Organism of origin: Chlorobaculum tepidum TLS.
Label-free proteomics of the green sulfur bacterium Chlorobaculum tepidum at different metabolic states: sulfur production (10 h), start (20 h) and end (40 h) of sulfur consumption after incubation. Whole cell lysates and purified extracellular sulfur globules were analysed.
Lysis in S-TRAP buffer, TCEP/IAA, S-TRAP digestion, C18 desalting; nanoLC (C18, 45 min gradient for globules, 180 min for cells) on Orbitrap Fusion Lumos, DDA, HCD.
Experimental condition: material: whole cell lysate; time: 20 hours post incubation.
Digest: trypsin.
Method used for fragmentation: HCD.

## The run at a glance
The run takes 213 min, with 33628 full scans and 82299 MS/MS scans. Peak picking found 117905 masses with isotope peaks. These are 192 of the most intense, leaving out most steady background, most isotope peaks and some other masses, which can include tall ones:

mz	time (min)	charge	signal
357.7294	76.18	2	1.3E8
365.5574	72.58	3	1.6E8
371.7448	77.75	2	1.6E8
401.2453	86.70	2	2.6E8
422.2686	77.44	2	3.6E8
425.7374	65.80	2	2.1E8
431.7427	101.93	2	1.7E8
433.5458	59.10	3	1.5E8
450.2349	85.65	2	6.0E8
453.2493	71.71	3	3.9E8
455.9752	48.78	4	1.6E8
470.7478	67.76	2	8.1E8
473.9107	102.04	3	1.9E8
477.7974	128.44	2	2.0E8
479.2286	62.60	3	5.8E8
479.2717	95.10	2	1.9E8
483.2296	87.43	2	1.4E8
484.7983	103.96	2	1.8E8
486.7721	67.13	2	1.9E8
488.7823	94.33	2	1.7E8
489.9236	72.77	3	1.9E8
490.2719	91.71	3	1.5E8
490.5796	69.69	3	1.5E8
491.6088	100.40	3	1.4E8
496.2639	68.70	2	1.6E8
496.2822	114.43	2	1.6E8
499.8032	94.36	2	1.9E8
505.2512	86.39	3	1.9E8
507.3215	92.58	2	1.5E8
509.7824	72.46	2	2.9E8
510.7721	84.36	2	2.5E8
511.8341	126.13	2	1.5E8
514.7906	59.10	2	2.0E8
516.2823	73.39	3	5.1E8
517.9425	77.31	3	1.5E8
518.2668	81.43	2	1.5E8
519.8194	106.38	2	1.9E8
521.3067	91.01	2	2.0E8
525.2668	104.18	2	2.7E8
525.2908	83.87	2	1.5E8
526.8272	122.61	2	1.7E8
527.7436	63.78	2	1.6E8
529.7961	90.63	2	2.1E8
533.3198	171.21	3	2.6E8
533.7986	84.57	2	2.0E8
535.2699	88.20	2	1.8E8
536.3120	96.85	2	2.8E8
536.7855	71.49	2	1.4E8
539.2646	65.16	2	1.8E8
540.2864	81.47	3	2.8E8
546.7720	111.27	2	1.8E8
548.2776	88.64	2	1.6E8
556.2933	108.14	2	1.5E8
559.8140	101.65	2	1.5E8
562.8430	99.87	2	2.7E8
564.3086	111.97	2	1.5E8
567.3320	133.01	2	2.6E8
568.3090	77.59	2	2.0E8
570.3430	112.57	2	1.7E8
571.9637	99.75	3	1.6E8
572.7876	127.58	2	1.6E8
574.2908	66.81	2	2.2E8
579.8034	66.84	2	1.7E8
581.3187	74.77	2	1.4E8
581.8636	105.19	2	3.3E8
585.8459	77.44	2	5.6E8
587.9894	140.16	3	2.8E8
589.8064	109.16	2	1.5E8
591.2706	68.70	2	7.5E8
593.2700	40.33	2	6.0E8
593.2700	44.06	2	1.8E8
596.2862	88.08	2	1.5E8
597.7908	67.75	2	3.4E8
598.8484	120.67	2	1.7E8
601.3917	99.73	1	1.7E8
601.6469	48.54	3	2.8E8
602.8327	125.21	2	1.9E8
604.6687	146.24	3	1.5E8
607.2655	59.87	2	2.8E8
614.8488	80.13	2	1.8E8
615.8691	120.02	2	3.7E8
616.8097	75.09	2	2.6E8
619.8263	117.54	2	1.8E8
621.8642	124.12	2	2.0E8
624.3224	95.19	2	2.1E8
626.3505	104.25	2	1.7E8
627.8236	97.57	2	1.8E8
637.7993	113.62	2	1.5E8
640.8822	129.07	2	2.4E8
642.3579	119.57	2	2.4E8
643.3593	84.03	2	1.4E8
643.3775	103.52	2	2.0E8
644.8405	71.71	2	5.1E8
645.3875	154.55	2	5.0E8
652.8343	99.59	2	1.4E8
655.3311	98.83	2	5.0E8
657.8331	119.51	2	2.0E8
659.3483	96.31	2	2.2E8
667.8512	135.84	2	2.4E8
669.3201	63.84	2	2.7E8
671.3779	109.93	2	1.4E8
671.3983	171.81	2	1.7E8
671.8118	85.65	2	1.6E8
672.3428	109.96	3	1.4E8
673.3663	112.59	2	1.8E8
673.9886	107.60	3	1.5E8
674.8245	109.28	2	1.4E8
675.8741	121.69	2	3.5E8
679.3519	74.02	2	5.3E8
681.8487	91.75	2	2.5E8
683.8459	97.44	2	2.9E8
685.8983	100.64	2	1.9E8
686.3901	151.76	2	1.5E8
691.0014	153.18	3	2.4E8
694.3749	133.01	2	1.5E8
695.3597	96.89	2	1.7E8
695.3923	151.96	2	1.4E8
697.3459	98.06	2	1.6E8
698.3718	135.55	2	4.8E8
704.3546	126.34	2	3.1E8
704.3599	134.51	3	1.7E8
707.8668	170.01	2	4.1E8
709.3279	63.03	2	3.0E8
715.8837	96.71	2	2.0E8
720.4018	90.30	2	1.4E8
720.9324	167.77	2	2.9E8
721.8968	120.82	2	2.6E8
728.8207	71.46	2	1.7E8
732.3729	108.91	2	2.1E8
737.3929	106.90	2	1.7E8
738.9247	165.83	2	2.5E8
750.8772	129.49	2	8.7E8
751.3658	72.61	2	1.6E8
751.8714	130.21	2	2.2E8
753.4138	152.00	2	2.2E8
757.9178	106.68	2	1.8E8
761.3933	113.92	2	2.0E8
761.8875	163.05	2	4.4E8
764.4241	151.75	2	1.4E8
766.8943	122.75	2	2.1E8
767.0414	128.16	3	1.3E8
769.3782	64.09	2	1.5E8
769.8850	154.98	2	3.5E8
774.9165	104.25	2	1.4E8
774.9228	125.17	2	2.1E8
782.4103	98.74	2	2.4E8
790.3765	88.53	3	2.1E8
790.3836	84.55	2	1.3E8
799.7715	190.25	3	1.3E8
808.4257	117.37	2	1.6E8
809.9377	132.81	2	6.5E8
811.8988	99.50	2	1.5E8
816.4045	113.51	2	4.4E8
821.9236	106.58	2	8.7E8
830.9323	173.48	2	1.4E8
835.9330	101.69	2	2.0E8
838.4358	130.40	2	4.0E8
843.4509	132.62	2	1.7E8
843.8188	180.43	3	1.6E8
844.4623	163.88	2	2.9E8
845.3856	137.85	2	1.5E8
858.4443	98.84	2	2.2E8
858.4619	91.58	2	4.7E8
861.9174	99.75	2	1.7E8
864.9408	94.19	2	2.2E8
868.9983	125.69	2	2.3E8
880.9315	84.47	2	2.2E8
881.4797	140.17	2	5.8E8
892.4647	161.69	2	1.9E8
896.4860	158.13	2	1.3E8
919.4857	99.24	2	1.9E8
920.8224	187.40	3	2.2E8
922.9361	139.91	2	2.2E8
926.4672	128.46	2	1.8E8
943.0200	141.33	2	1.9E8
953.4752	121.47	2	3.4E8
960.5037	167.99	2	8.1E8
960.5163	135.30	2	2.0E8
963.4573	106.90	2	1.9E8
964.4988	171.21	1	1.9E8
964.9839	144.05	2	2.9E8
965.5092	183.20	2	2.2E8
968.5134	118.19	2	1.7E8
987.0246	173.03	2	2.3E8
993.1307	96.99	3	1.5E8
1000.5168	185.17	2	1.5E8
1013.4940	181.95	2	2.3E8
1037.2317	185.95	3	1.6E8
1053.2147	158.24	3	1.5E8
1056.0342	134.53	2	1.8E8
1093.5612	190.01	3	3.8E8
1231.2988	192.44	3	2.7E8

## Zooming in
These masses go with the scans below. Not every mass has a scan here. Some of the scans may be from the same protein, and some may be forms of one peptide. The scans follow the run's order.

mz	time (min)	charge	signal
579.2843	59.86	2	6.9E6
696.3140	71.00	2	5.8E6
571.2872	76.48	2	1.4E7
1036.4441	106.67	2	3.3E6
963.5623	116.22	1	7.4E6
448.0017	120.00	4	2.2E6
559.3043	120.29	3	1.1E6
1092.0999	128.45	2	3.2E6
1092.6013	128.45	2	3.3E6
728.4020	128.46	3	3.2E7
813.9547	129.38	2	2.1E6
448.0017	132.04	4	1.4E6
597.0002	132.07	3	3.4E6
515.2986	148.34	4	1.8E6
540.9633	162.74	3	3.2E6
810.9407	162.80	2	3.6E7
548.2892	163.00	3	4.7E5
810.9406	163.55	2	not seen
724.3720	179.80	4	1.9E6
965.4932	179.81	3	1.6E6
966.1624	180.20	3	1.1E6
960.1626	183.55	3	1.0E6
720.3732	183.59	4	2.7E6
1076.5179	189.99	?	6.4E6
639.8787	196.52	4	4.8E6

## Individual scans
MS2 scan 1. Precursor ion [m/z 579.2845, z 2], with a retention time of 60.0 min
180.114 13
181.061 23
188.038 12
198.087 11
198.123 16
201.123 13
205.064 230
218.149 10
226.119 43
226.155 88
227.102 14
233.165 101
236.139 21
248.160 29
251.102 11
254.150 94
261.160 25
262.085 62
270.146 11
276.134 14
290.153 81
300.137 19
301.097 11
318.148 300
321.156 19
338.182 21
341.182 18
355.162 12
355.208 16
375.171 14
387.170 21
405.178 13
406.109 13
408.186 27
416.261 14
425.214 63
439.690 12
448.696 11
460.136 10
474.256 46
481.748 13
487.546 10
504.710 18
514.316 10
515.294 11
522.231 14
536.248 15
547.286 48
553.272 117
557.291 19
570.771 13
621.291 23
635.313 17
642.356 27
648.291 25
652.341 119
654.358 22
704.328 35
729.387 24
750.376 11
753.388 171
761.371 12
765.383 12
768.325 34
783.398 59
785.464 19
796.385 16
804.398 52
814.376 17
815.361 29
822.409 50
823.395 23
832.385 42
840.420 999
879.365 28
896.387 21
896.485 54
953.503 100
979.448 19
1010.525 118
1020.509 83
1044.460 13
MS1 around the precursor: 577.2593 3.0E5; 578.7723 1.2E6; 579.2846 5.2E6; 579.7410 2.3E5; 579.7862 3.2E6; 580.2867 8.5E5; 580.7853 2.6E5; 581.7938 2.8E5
Candidate sequences:
1. M[Oxidation]GISTVQSYR - very high
Peaks accounted for: 201.123 (internal-IS), 205.064 (b2+), 251.102 (internal-SY), 254.150 (b3-CH4SO+), 290.153 (a3+), 300.137 (b3-H2O+), 318.148 (b3+), 321.156 (y2-NH3+), 338.182 (y2+), 341.182 (b4-CH4SO+), 387.170 (b4-H2O+), 405.178 (b4+), 408.186 (y3-NH3+), 425.214 (y3+), 536.248 (y4-NH3+), 547.286 (p-CH4SO++), 553.272 (y4+), 570.771 (p-NH3++), 635.313 (y5-NH3+), 652.341 (y5+), 753.388 (y6+), 822.409 (y7-H2O+), 823.395 (y7-NH3+), 840.420 (y7+), 953.503 (y8+), 1010.525 (y9+)
Likely also present: IFQM[Oxidation]M[Oxidation]PETK [z=2] - 248.160 (y2+), 261.160 (b2+), 474.256 (y4+), 621.291 (y5+), 768.325 (y6+), 896.387 (y7+)

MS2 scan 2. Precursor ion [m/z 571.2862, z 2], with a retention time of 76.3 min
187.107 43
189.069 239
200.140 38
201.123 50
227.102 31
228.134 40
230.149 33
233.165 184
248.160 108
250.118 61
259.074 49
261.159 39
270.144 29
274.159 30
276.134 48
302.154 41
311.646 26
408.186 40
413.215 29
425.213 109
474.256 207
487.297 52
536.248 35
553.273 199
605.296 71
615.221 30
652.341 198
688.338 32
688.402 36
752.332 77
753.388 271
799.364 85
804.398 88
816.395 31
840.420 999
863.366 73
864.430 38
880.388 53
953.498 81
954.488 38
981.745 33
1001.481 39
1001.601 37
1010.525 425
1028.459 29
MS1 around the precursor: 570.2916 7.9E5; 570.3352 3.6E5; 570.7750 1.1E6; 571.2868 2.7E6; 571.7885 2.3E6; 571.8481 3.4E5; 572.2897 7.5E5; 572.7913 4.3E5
Relative to scan 1, the neutral mass is about 16.00 Da lighter. Shared peaks include that scan's y3+, y4+, y5+, y6+, y7+, y8+ and y9+. Shifted by that mass: scan 1's b2+ to 189.069, b3+ to 302.154.
Candidate sequences:
1. MGISTVQSYR - very high
Peaks accounted for: 189.069 (b2+), 200.140 (internal-VQ-CO), 201.123 (internal-IS), 228.134 (internal-VQ), 274.159 (a3+), 302.154 (b3+), 408.186 (y3-NH3+), 425.213 (y3+), 536.248 (y4-NH3+), 553.273 (y4+), 652.341 (y5+), 753.388 (y6+), 804.398 (b8+), 840.420 (y7+), 953.498 (y8+), 1010.525 (y9+)
Likely also present: IFQM[Oxidation]MPETK [z=2] - 248.160 (y2+), 261.159 (b2+), 474.256 (y4+), 605.296 (y5+), 752.332 (y6+), 880.388 (y7+)

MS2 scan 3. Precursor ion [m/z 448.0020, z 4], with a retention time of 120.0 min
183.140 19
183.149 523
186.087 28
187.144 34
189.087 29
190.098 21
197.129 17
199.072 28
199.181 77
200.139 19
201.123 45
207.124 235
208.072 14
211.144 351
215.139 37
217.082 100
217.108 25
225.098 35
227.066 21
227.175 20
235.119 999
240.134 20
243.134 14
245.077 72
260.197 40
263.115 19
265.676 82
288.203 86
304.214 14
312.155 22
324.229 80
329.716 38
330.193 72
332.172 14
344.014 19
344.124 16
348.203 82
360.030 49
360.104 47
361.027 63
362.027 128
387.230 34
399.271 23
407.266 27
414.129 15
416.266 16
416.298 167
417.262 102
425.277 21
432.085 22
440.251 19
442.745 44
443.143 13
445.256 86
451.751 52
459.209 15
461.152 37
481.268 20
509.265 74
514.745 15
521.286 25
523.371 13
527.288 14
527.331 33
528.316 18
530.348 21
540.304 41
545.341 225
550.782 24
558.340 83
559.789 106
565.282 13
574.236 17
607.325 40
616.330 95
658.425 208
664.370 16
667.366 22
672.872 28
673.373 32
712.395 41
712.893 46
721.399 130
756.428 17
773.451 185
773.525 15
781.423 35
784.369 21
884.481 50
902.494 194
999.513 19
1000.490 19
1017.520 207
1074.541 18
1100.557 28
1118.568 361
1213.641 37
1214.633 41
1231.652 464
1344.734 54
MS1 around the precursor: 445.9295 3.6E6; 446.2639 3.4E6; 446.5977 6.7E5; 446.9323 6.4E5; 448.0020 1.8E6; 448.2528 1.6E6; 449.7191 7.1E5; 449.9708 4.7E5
Candidate sequences:
1. IPHPILTDEDLEKIR - very high
Peaks accounted for: 183.149 (a2+), 187.144 (internal-LT-CO), 189.087 (internal-TD-CO), 197.129 (internal-LT-H2O), 199.072 (internal-TD-H2O), 199.181 (internal-IL-CO), 200.139 (y3-NH3++), 207.124 (internal-PH-CO), 211.144 (b2+), 215.139 (internal-LT), 217.082 (internal-TD), 227.066 (internal-DE-H2O), 227.175 (internal-IL), 235.119 (internal-PH), 243.134 (internal-LE), 245.077 (internal-DE), 288.203 (y2+), 324.229 (internal-PIL), 329.716 (y5++), 330.193 (b3-H2O+), 332.172 (internal-PHP), 348.203 (b3+), 360.104 (internal-DED), 387.230 (y6++), 399.271 (y3-NH3+), 416.298 (y3+), 417.262 (a4+), 425.277 (internal-PILT), 442.745 (y7-H2O++), 445.256 (b4+), 451.751 (y7++), 459.209 (internal-LTDE), 461.152 (internal-TDED), 481.268 (y12+++), 509.265 (y8++), 527.331 (y4-H2O+), 528.316 (y4-NH3+), 530.348 (a5+), 540.304 (internal-PILTD), 545.341 (y4+), 550.782 (y9-H2O++), 558.340 (b5+), 559.789 (y9++), 607.325 (y10-H2O++), 616.330 (y10++), 658.425 (y5+), 672.872 (y11++), 673.373 (y11++ M+1), 712.395 (y12-H2O++), 712.893 (y12-H2O++ M+1), 721.399 (y12++), 756.428 (y6-NH3+), 773.451 (y6+), 884.481 (y7-H2O+), 902.494 (y7+), 999.513 (y8-H2O+), 1000.490 (y8-NH3+), 1017.520 (y8+), 1100.557 (y9-H2O+), 1118.568 (y9+), 1213.641 (y10-H2O+), 1214.633 (y10-NH3+), 1231.652 (y10+), 1344.734 (y11+)

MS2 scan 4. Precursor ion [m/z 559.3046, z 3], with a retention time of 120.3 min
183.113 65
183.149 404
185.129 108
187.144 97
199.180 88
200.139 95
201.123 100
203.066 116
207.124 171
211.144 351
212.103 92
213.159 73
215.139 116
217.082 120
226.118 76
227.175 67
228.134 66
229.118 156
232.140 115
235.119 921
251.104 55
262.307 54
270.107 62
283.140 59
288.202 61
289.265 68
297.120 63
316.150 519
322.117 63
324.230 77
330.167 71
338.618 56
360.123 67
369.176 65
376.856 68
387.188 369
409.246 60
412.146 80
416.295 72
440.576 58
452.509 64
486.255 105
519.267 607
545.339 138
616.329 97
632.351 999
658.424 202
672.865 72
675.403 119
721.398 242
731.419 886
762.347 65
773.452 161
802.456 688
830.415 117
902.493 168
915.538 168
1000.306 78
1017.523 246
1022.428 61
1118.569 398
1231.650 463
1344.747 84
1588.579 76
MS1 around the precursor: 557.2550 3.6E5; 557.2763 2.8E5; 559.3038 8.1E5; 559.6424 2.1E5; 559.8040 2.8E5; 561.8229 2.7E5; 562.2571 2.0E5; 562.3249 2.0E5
Compared with scan 3, this peptide measures about 113.09 Da lighter. Shared peaks include scan 3's y7+, y8+, y9+, y10+, y10++, y11+, y11++ and y12++. Shifted by that mass: that scan's b3+ to 235.119 (b2+ here).
Candidate sequences:
1. PHPILTDEDLEKIR - very high
Peaks accounted for: 200.139 (y3-NH3++), 207.124 (a2+), 235.119 (b2+), 288.202 (y2+), 324.230 (internal-PIL), 330.167 (internal-LTD), 416.295 (y3+), 486.255 (internal-DLEK), 545.339 (y4+), 616.329 (y10++), 658.424 (y5+), 672.865 (y11++), 721.398 (y12++), 773.452 (y6+), 902.493 (y7+), 1017.523 (y8+), 1118.569 (y9+), 1231.650 (y10+), 1344.747 (y11+)

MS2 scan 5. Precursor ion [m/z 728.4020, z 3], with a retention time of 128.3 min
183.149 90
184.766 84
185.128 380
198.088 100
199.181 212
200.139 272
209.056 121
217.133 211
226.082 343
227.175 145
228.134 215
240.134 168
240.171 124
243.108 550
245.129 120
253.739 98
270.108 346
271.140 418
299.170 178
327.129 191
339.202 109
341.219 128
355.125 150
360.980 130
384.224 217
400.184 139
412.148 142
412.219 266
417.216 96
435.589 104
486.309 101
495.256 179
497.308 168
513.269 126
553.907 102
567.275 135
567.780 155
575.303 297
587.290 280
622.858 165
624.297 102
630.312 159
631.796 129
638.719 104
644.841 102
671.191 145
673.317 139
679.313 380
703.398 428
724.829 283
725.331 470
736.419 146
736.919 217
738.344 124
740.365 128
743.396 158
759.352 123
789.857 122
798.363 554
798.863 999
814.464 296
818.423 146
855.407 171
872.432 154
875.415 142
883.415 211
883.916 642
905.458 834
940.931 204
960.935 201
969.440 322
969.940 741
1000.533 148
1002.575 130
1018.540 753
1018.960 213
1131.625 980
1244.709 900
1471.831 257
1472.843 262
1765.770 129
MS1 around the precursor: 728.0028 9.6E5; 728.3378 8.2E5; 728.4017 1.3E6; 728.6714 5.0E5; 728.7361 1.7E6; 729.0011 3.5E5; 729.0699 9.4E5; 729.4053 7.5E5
Candidate sequences:
1. AINQEGVNIIILSDKGELEK - very high
Peaks accounted for: 185.128 (b2+), 271.140 (internal-GVN), 299.170 (b3+), 341.219 (internal-NII), 384.224 (internal-GVNI), 400.184 (internal-EGVN), 575.303 (y5+), 622.858 (y11++), 703.398 (y6+), 736.419 (y13++), 736.919 (y13++ M+1), 814.464 (y15++), 818.423 (y7+), 905.458 (y8+), 1000.533 (y9-H2O+), 1018.540 (y9+), 1131.625 (y10+), 1244.709 (y11+), 1471.831 (y13+), 1472.843 (y13+ M+1)

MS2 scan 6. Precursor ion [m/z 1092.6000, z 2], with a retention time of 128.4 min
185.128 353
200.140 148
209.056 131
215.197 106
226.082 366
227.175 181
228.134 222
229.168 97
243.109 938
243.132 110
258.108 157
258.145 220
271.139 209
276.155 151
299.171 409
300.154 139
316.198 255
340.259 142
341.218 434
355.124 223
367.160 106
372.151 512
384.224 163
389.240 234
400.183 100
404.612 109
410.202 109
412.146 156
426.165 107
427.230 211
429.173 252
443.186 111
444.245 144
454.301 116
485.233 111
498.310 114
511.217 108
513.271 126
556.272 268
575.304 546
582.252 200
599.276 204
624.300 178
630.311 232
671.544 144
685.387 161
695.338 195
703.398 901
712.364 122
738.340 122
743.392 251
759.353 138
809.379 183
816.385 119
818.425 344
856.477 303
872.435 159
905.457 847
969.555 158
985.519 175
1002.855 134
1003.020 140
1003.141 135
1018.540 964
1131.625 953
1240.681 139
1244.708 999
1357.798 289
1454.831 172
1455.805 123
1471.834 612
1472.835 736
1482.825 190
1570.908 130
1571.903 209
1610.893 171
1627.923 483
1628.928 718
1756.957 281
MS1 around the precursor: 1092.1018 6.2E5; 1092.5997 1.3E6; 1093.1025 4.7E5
Candidate sequences:
1. AINQEGVNIIILSDKGELEK picked at isotope +1 - very high
Peaks accounted for: 185.128 (b2+), 200.140 (internal-IN-CO), 227.175 (internal-II), 228.134 (internal-IN), 243.109 (internal-NQ), 243.132 (internal-EL), 258.108 (internal-QE), 258.145 (y2-H2O+), 271.139 (internal-GVN), 276.155 (y2+), 299.171 (b3+), 300.154 (internal-GEL), 340.259 (internal-III), 341.218 (internal-NII), 372.151 (internal-NQE), 384.224 (internal-GVNI), 389.240 (y3+), 400.183 (internal-EGVN), 410.202 (b4-NH3+), 427.230 (b4+), 429.173 (internal-NQEG), 444.245 (internal-LSDK), 454.301 (internal-NIII), 485.233 (internal-INQE), 556.272 (b5+), 575.304 (y5+), 685.387 (y6-H2O+), 695.338 (b7-NH3+), 703.398 (y6+), 712.364 (b7+), 809.379 (b8-NH3+), 818.425 (y7+), 905.457 (y8+), 1018.540 (y9+), 1131.625 (y10+), 1244.708 (y11+), 1357.798 (y12+), 1471.834 (y13+), 1472.835 (y13+ M+1), 1570.908 (y14+), 1571.903 (y14+ M+1), 1610.893 (y15-NH3+), 1627.923 (y15+), 1628.928 (y15+ M+1), 1756.957 (y16+)

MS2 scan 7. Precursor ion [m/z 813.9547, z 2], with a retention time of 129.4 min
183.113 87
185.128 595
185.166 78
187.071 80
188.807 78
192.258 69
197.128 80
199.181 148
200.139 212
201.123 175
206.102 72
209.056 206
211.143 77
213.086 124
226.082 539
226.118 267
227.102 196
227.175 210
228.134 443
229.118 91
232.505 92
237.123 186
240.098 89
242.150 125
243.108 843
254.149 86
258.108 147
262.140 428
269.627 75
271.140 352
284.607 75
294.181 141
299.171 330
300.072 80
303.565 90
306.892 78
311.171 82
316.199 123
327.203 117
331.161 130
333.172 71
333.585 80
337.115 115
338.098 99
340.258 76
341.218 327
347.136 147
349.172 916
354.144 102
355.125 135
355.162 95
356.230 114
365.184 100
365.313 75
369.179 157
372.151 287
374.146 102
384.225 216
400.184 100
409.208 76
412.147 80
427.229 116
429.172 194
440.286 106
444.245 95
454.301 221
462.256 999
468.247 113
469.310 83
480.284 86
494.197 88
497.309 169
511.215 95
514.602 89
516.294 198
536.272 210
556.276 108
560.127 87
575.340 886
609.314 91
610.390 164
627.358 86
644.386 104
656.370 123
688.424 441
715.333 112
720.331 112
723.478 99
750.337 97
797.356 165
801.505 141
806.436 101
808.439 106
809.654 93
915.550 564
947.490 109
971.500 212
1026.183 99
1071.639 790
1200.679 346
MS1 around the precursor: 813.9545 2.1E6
Compared with scan 5, the neutral mass is about 556.29 Da lighter. Shared peaks include scan 5's b2+ and b3+. Moved by the same mass: that scan's y7+ to 262.140 (y2+ here), y8+ to 349.172 (y3+ here), y9+ to 462.256 (y4+ here), y10+ to 575.340 (y5+ here), y11+ to 688.424 (y6+ here).
Candidate sequences:
1. AINQEGVNIIILSDK - very high
Peaks accounted for: 185.128 (b2+), 262.140 (y2+), 271.140 (internal-GVN), 299.171 (b3+), 327.203 (internal-VNI), 331.161 (y3-H2O+), 340.258 (internal-III), 341.218 (internal-NII), 349.172 (y3+), 354.144 (internal-NQE-H2O), 372.151 (internal-NQE), 384.225 (internal-GVNI), 400.184 (internal-EGVN), 427.229 (b4+), 429.172 (internal-NQEG), 440.286 (internal-VNII), 444.245 (y4-H2O+), 454.301 (internal-NIII), 462.256 (y4+), 556.276 (b5+), 575.340 (y5+), 688.424 (y6+), 801.505 (y7+), 915.550 (y8+), 1071.639 (y10+), 1200.679 (y11+)

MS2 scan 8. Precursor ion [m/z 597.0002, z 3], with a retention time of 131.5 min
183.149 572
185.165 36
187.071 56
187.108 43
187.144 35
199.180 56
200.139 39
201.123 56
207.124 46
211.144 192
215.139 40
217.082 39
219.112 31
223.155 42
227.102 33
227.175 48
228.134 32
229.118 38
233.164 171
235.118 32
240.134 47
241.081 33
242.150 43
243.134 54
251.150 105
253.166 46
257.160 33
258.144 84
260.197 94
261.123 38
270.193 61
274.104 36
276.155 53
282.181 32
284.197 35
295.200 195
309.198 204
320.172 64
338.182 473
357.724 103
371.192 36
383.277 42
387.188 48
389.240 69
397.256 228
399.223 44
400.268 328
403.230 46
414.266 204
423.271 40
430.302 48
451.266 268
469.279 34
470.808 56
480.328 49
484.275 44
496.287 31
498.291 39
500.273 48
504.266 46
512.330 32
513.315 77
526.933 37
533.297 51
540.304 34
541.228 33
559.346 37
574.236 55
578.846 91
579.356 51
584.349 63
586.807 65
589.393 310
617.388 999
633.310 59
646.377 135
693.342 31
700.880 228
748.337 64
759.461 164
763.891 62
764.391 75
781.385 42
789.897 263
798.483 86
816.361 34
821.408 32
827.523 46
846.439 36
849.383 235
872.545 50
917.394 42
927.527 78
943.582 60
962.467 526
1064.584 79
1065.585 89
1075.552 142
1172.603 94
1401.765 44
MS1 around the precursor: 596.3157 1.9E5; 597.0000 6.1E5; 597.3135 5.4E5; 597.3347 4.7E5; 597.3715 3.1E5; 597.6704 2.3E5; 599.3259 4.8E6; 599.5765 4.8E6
Candidate sequences:
1. IRIPHPILTDEDLEK - very high
Peaks accounted for: 253.166 (b2-NH3+), 258.144 (y2-H2O+), 270.193 (b2+), 276.155 (y2+), 309.198 (b5++), 357.724 (b6++), 383.277 (b3+), 389.240 (y3+), 414.266 (b7++), 470.808 (b8++), 480.328 (b4+), 504.266 (y4+), 512.330 (b9-H2O++), 540.304 (internal-PILTD), 578.846 (b10++), 586.807 (y10++), 589.393 (a5+), 617.388 (b5+), 633.310 (y5+), 700.880 (b12++), 748.337 (y6+), 827.523 (b7+), 849.383 (y7+), 962.467 (y8+), 1075.552 (y9+), 1172.603 (y10+)

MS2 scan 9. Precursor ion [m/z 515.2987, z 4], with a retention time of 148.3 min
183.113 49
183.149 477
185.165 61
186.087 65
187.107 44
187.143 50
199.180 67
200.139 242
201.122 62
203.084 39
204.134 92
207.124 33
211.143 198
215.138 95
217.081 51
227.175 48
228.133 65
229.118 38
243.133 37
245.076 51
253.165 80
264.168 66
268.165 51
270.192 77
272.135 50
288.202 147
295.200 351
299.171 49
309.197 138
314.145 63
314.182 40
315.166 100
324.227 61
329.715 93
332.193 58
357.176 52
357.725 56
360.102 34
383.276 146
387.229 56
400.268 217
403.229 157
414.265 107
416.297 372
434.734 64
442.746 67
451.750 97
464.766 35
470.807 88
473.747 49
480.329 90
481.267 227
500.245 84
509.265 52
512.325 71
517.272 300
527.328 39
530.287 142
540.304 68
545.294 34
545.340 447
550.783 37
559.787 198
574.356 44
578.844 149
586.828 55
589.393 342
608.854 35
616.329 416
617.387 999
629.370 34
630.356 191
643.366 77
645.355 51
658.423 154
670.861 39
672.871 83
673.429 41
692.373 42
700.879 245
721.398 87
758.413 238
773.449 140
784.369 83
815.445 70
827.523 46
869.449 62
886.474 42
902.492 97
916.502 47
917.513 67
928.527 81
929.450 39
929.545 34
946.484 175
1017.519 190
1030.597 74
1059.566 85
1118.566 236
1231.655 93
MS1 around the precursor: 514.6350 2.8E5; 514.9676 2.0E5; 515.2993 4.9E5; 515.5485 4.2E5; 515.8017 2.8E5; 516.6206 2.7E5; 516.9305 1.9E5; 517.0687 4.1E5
Compared with scan 3, the neutral mass is about 269.19 Da heavier. The peaks in common include scan 3's y8++, y9+, y9++, y10+, y10++, y11++, y12++ and y12+++. Moved by the same mass: that scan's b2+ to 480.329 (b4+ here), b3+ to 617.387 (b5+ here), b5+ to 827.523 (b7+ here).
Candidate sequences:
1. IRIPHPILTDEDLEKIR - very high
Peaks accounted for: 183.149 (internal-IP-CO), 187.143 (internal-LT-CO), 199.180 (internal-IL-CO), 200.139 (y3-NH3++), 201.122 (internal-DL-CO), 211.143 (internal-IP), 215.138 (internal-LT), 217.081 (internal-TD), 227.175 (internal-IL), 229.118 (internal-DL), 243.133 (internal-LE), 245.076 (internal-DE), 253.165 (b2-NH3+), 264.168 (y4-H2O++), 270.192 (b2+), 288.202 (y2+), 309.197 (b5++), 324.227 (internal-PIL), 329.715 (y5++), 357.725 (b6++), 360.102 (internal-DED), 383.276 (b3+), 387.229 (y6++), 414.265 (b7++), 416.297 (y3+), 442.746 (y7-H2O++), 451.750 (y7++), 470.807 (b8++), 480.329 (b4+), 481.267 (y12+++), 509.265 (y8++), 512.325 (b9-H2O++), 527.328 (y4-H2O+), 540.304 (internal-PILTD), 545.340 (y4+), 550.783 (y9-H2O++), 559.787 (y9++), 578.844 (b10++), 589.393 (a5+), 616.329 (y10++), 617.387 (b5+), 643.366 (b11++), 658.423 (y5+), 672.871 (y11++), 700.879 (b12++), 721.398 (y12++), 773.449 (y6+), 827.523 (b7+), 886.474 (y15-NH3++), 902.492 (y7+), 1017.519 (y8+), 1118.566 (y9+), 1231.655 (y10+)

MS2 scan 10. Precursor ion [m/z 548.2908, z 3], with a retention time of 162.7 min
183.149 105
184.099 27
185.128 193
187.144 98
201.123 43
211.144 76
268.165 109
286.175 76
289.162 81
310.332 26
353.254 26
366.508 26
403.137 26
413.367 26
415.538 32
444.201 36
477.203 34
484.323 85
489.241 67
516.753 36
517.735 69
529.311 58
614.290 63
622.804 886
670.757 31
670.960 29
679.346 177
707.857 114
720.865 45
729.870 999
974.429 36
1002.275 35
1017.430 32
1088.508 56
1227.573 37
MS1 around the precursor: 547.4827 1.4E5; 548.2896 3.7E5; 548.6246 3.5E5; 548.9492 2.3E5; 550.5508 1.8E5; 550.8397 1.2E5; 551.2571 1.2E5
Candidate sequences:
1. AITLPIFYNVAEGGR and a sodium ion in place of a proton (+21.982 Da), position not fixed by the fragments - low
Peaks accounted for: 183.149 (internal-LP-CO), 185.128 (b2+), 211.144 (internal-LP), 268.165 (b3-H2O+), 286.175 (b3+), 289.162 (y3+), 444.201 (y8++), 517.735 (y9++), 614.290 (y11-NH3++), 622.804 (y11++), 679.346 (y12++), 720.865 (y13-H2O++), 729.870 (y13++), 1017.430 (y9-NH3+), 1227.573 (y11-NH3+)

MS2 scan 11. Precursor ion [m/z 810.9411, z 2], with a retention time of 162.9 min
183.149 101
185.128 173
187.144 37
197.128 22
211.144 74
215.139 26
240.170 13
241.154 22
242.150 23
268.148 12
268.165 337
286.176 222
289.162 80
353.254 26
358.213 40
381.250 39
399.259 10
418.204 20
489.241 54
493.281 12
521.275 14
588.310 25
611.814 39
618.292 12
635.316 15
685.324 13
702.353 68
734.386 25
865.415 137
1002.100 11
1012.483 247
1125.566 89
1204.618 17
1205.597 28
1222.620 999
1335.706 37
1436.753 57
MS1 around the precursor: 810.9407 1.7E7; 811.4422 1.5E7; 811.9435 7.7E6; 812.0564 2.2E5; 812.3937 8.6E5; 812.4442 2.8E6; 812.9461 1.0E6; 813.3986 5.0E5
Candidate sequences:
1. AITLPIFYNVAEGGR - very high
Peaks accounted for: 183.149 (internal-LP-CO), 185.128 (b2+), 187.144 (internal-IT-CO), 197.128 (internal-IT-H2O), 211.144 (internal-LP), 215.139 (internal-IT), 268.165 (b3-H2O+), 286.176 (b3+), 289.162 (y3+), 358.213 (internal-PIF), 381.250 (b4-H2O+), 399.259 (b4+), 418.204 (y4+), 489.241 (y5+), 521.275 (internal-PIFY), 588.310 (y6+), 611.814 (y11++), 635.316 (internal-PIFYN), 685.324 (y7-NH3+), 702.353 (y7+), 734.386 (internal-PIFYNV), 865.415 (y8+), 1012.483 (y9+), 1125.566 (y10+), 1204.618 (y11-H2O+), 1205.597 (y11-NH3+), 1222.620 (y11+), 1335.706 (y12+), 1436.753 (y13+)

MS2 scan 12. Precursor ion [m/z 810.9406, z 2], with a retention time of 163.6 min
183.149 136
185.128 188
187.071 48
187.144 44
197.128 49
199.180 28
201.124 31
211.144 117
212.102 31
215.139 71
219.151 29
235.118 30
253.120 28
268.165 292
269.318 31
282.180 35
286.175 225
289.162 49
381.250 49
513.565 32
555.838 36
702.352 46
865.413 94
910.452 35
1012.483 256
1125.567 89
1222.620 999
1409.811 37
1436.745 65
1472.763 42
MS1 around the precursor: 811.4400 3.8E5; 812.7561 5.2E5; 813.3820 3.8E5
Same precursor as scan 11. The peaks in common include scan 11's b3+, y3+, y7+, y8+, y9+, y10+, y11+ and y13+.
Candidate sequences:
1. AITLPIFYNVAEGGR - very high
Peaks accounted for: 183.149 (internal-LP-CO), 185.128 (b2+), 187.071 (internal-EG), 187.144 (internal-IT-CO), 197.128 (internal-IT-H2O), 211.144 (internal-LP), 215.139 (internal-IT), 268.165 (b3-H2O+), 286.175 (b3+), 289.162 (y3+), 381.250 (b4-H2O+), 702.352 (y7+), 865.413 (y8+), 1012.483 (y9+), 1125.567 (y10+), 1222.620 (y11+), 1436.745 (y13+)

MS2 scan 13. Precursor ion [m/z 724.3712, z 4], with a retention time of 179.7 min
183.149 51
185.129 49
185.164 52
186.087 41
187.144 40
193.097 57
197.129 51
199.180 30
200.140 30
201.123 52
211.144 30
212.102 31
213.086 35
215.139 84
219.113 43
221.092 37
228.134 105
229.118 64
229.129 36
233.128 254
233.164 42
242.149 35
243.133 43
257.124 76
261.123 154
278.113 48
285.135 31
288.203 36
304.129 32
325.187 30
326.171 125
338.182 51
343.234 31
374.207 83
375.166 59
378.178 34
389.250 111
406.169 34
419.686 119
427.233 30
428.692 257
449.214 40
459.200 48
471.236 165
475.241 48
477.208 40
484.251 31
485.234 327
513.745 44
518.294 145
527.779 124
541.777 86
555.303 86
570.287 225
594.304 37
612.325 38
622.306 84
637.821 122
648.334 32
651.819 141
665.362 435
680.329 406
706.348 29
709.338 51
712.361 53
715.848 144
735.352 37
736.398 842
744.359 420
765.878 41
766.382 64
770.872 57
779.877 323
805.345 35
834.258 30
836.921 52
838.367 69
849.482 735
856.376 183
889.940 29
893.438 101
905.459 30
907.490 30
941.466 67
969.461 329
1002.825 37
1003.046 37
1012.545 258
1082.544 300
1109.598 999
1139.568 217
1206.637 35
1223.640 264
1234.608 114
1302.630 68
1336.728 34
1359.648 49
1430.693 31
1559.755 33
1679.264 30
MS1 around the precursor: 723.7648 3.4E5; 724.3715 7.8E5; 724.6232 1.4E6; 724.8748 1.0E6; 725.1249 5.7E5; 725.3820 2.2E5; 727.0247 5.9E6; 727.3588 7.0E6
Candidate sequences:
1. TVHHFSM[Oxidation]LIGYGAGAINPYLAFETIR - very high
Peaks accounted for: 185.129 (internal-AI), 186.087 (internal-GAG), 187.144 (internal-TI-CO), 193.097 (internal-GY-CO), 197.129 (internal-TI-H2O), 200.140 (internal-IN-CO), 201.123 (b2+), 212.102 (internal-NP), 215.139 (internal-TI), 219.113 (internal-AF), 221.092 (internal-GY), 228.134 (internal-IN), 229.118 (b4-H2O++), 233.128 (internal-PY-CO), 242.149 (internal-GAI), 257.124 (internal-GAGA), 261.123 (internal-PY), 278.113 (internal-GYG), 285.135 (internal-HF), 288.203 (y2+), 325.187 (internal-INP), 338.182 (b3+), 374.207 (internal-PYL), 375.166 (internal-NPY), 389.250 (y3+), 419.686 (b7-H2O++), 428.692 (b7++), 475.241 (b4+), 485.234 (b8++), 518.294 (y4+), 541.777 (b9++), 555.303 (y9++), 570.287 (b10++), 612.325 (y10++), 622.306 (b5+), 648.334 (y5-NH3+), 651.819 (b11++), 665.362 (y5+), 680.329 (b12++), 709.338 (b6+), 715.848 (b13++), 735.352 (b14-H2O++), 736.398 (y6+), 744.359 (b14++), 770.872 (b15-H2O++), 779.877 (b15++), 838.367 (b7-H2O+), 849.482 (y7+), 856.376 (b7+), 893.438 (b17++), 905.459 (b8-CH4SO+), 941.466 (a8+), 969.461 (b8+), 1012.545 (y8+), 1082.544 (b9+), 1109.598 (y9+), 1139.568 (b10+), 1223.640 (y10+), 1302.630 (b11+), 1336.728 (y11+), 1359.648 (b12+), 1430.693 (b13+)

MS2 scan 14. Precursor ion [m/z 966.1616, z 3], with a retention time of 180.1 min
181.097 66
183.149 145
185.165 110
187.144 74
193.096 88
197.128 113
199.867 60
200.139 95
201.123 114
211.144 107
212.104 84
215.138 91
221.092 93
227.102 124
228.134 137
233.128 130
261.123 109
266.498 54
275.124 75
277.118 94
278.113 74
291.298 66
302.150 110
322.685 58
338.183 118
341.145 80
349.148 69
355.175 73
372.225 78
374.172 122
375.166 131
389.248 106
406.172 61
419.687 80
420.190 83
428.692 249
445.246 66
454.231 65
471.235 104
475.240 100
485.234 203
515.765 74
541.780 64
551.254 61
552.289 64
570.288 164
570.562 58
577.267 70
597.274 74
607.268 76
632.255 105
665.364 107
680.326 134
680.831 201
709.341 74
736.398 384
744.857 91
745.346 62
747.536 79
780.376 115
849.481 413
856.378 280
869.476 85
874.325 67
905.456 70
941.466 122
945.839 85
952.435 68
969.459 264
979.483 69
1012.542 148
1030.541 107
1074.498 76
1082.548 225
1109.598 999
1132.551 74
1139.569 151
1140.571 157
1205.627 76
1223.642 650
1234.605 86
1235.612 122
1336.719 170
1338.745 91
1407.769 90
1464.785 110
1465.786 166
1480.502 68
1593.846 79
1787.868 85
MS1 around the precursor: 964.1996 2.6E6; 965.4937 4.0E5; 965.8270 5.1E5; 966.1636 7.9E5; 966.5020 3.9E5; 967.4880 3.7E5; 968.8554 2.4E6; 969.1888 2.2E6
Candidate sequences:
1. TVHHFSM[Oxidation]LIGYGAGAINPYLAFETIR picked at isotope +2 - very high
Peaks accounted for: 187.144 (internal-TI-CO), 193.096 (internal-GY-CO), 197.128 (internal-TI-H2O), 200.139 (internal-IN-CO), 201.123 (b2+), 212.104 (internal-NP), 215.138 (internal-TI), 221.092 (internal-GY), 228.134 (internal-IN), 233.128 (internal-PY-CO), 261.123 (internal-PY), 275.124 (internal-HH), 277.118 (internal-FE), 278.113 (internal-GYG), 338.183 (b3+), 349.148 (internal-GYGA), 355.175 (b6++), 372.225 (y3-NH3+), 375.166 (internal-NPY), 389.248 (y3+), 419.687 (b7-H2O++), 420.190 (b7-H2O++ M+1), 428.692 (b7++), 445.246 (internal-PYLA), 475.240 (b4+), 485.234 (b8++), 541.780 (b9++), 570.288 (b10++), 665.364 (y5+), 680.326 (b12++), 680.831 (b12++ M+1), 709.341 (b6+), 736.398 (y6+), 849.481 (y7+), 856.378 (b7+), 941.466 (a8+), 969.459 (b8+), 1012.542 (y8+), 1082.548 (b9+), 1109.598 (y9+), 1139.569 (b10+), 1140.571 (b10+ M+1), 1205.627 (y10-H2O+), 1223.642 (y10+), 1336.719 (y11+), 1407.769 (y12+), 1464.785 (y13+), 1465.786 (y13+ M+1)

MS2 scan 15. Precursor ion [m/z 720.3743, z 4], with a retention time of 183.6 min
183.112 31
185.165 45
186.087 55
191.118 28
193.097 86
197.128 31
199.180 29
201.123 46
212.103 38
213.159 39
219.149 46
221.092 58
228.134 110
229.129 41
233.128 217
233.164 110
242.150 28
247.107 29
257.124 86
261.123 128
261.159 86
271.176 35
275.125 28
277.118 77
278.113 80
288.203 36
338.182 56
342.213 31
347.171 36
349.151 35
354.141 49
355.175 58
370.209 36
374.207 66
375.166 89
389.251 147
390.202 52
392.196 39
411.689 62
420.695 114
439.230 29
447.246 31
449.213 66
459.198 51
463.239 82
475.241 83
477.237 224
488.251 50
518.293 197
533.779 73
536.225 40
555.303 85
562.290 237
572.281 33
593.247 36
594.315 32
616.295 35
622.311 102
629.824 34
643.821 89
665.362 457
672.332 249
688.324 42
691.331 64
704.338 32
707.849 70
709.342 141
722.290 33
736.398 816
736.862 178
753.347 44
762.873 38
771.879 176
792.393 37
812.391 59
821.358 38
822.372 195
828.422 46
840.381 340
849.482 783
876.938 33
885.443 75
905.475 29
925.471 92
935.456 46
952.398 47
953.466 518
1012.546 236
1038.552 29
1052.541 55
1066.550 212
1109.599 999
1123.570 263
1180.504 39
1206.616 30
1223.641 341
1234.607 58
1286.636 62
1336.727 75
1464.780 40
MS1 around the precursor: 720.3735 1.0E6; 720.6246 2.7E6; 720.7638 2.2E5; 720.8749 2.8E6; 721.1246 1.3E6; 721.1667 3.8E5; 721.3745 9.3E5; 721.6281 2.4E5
Relative to scan 13, this peptide measures about 15.99 Da lighter. Shared peaks include scan 13's y5+, y6+, y7+, y8+, y9+, y9++, y10+ and y11+. Moved by the same mass, divided by the ion's charge: scan 13's b7+ to 840.381, b7++ to 420.695, b8+ to 953.466, b8++ to 477.237, b9+ to 1066.550.
Candidate sequences:
1. TVHHFSMLIGYGAGAINPYLAFETIR - very high
Peaks accounted for: 183.112 (b2-H2O+), 186.087 (internal-GAG), 193.097 (internal-GY-CO), 201.123 (b2+), 212.103 (internal-NP), 221.092 (internal-GY), 228.134 (internal-IN), 233.128 (internal-PY-CO), 242.150 (internal-GAI), 257.124 (internal-GAGA), 261.123 (internal-PY), 271.176 (y2-NH3+), 275.125 (internal-HH), 277.118 (internal-FE), 278.113 (internal-GYG), 288.203 (y2+), 338.182 (b3+), 349.151 (internal-GYGA), 355.175 (b6++), 374.207 (internal-PYL), 375.166 (internal-NPY), 389.251 (y3+), 411.689 (b7-H2O++), 420.695 (b7++), 447.246 (a4+), 475.241 (b4+), 477.237 (b8++), 488.251 (internal-INPY), 518.293 (y4+), 533.779 (b9++), 555.303 (y9++), 562.290 (b10++), 594.315 (a5+), 622.311 (b5+), 643.821 (b11++), 665.362 (y5+), 672.332 (b12++), 691.331 (b6-H2O+), 707.849 (b13++), 709.342 (b6+), 736.398 (y6+), 762.873 (b15-H2O++), 771.879 (b15++), 812.391 (a7+), 822.372 (b7-H2O+), 828.422 (b16++), 840.381 (b7+), 849.482 (y7+), 885.443 (b17++), 925.471 (a8+), 935.456 (b8-H2O+), 953.466 (b8+), 1012.546 (y8+), 1038.552 (a9+), 1066.550 (b9+), 1109.599 (y9+), 1123.570 (b10+), 1206.616 (y10-NH3+), 1223.641 (y10+), 1286.636 (b11+), 1336.727 (y11+), 1464.780 (y13+)

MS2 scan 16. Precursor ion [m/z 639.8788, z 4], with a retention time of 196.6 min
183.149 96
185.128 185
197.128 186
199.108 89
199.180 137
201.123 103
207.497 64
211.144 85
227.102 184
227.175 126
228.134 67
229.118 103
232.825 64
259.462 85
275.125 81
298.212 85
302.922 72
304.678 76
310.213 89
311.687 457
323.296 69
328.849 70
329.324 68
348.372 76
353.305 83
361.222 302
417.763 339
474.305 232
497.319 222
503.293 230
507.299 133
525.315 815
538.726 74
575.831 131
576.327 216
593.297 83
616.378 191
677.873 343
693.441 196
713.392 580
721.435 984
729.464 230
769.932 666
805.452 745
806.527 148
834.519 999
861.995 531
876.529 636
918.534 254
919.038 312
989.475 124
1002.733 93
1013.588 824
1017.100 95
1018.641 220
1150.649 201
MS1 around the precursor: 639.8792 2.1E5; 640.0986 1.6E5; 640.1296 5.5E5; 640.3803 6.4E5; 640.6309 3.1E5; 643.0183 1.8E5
Candidate sequences:
1. SRAPIPVLLALAGFHHFLISAGLR - very high
Peaks accounted for: 183.149 (internal-PI-CO), 185.128 (internal-LA), 197.128 (internal-PV), 199.180 (internal-LL-CO), 201.123 (internal-IS), 211.144 (internal-PI), 227.175 (internal-LL), 275.125 (internal-HH), 298.212 (internal-LLA), 310.213 (internal-IPV), 311.687 (b6++), 361.222 (b7++), 417.763 (b8++), 474.305 (b9++), 497.319 (a5+), 503.293 (y5+), 507.299 (y9++), 525.315 (b5+), 575.831 (y10++), 616.378 (y6+), 677.873 (y12++), 693.441 (a7+), 713.392 (y13++), 721.435 (b7+), 729.464 (y7+), 769.932 (y14++), 805.452 (y15++), 806.527 (a8+), 834.519 (b8+), 861.995 (y16++), 876.529 (y8+), 918.534 (y17++), 919.038 (y17++ M+1), 1013.588 (y9+), 1018.641 (b10+), 1150.649 (y10+)

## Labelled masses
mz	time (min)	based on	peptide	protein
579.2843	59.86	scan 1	M[Oxidation]GISTVQSYR	gltB
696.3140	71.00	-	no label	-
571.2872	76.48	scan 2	MGISTVQSYR	gltB
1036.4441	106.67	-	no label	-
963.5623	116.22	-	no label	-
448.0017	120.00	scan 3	IPHPILTDEDLEKIR	gltB
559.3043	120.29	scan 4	PHPILTDEDLEKIR	gltB
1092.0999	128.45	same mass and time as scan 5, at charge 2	AINQEGVNIIILSDKGELEK	gltB
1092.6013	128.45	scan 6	AINQEGVNIIILSDKGELEK picked at isotope +1	gltB
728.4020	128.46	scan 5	AINQEGVNIIILSDKGELEK	gltB
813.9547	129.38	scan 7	AINQEGVNIIILSDK	gltB
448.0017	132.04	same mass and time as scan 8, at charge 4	IRIPHPILTDEDLEK	gltB
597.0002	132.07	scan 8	IRIPHPILTDEDLEK	gltB
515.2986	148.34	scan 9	IRIPHPILTDEDLEKIR	gltB
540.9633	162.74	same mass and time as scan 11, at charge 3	AITLPIFYNVAEGGR	gltB
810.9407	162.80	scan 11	AITLPIFYNVAEGGR	gltB
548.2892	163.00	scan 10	AITLPIFYNVAEGGR with a sodium ion in place of a proton (+21.982 Da) (unlocalised) (only a guess)	gltB, if the peptide is right
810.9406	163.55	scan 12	AITLPIFYNVAEGGR	gltB
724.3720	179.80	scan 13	TVHHFSM[Oxidation]LIGYGAGAINPYLAFETIR	gltB
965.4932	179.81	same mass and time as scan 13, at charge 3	TVHHFSM[Oxidation]LIGYGAGAINPYLAFETIR	gltB
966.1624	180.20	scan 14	TVHHFSM[Oxidation]LIGYGAGAINPYLAFETIR picked at isotope +2	gltB
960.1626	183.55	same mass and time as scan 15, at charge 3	TVHHFSMLIGYGAGAINPYLAFETIR	gltB
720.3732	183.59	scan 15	TVHHFSMLIGYGAGAINPYLAFETIR	gltB
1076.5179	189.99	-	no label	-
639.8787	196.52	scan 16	SRAPIPVLLALAGFHHFLISAGLR	gltB

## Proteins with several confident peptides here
- Scans 1, 2, 3, 4, 5, 6, 7, 8, 9, 11, 12, 13, 14, 15 and 16: 10 peptides of Glutamate synthase [NADPH] large chain (gltB, Q8KFC6). These scans cover residues 569-585, 594-608, 624-667, 681-706 and 740-749 of its 1538 residues. Scan 10 may belong here too.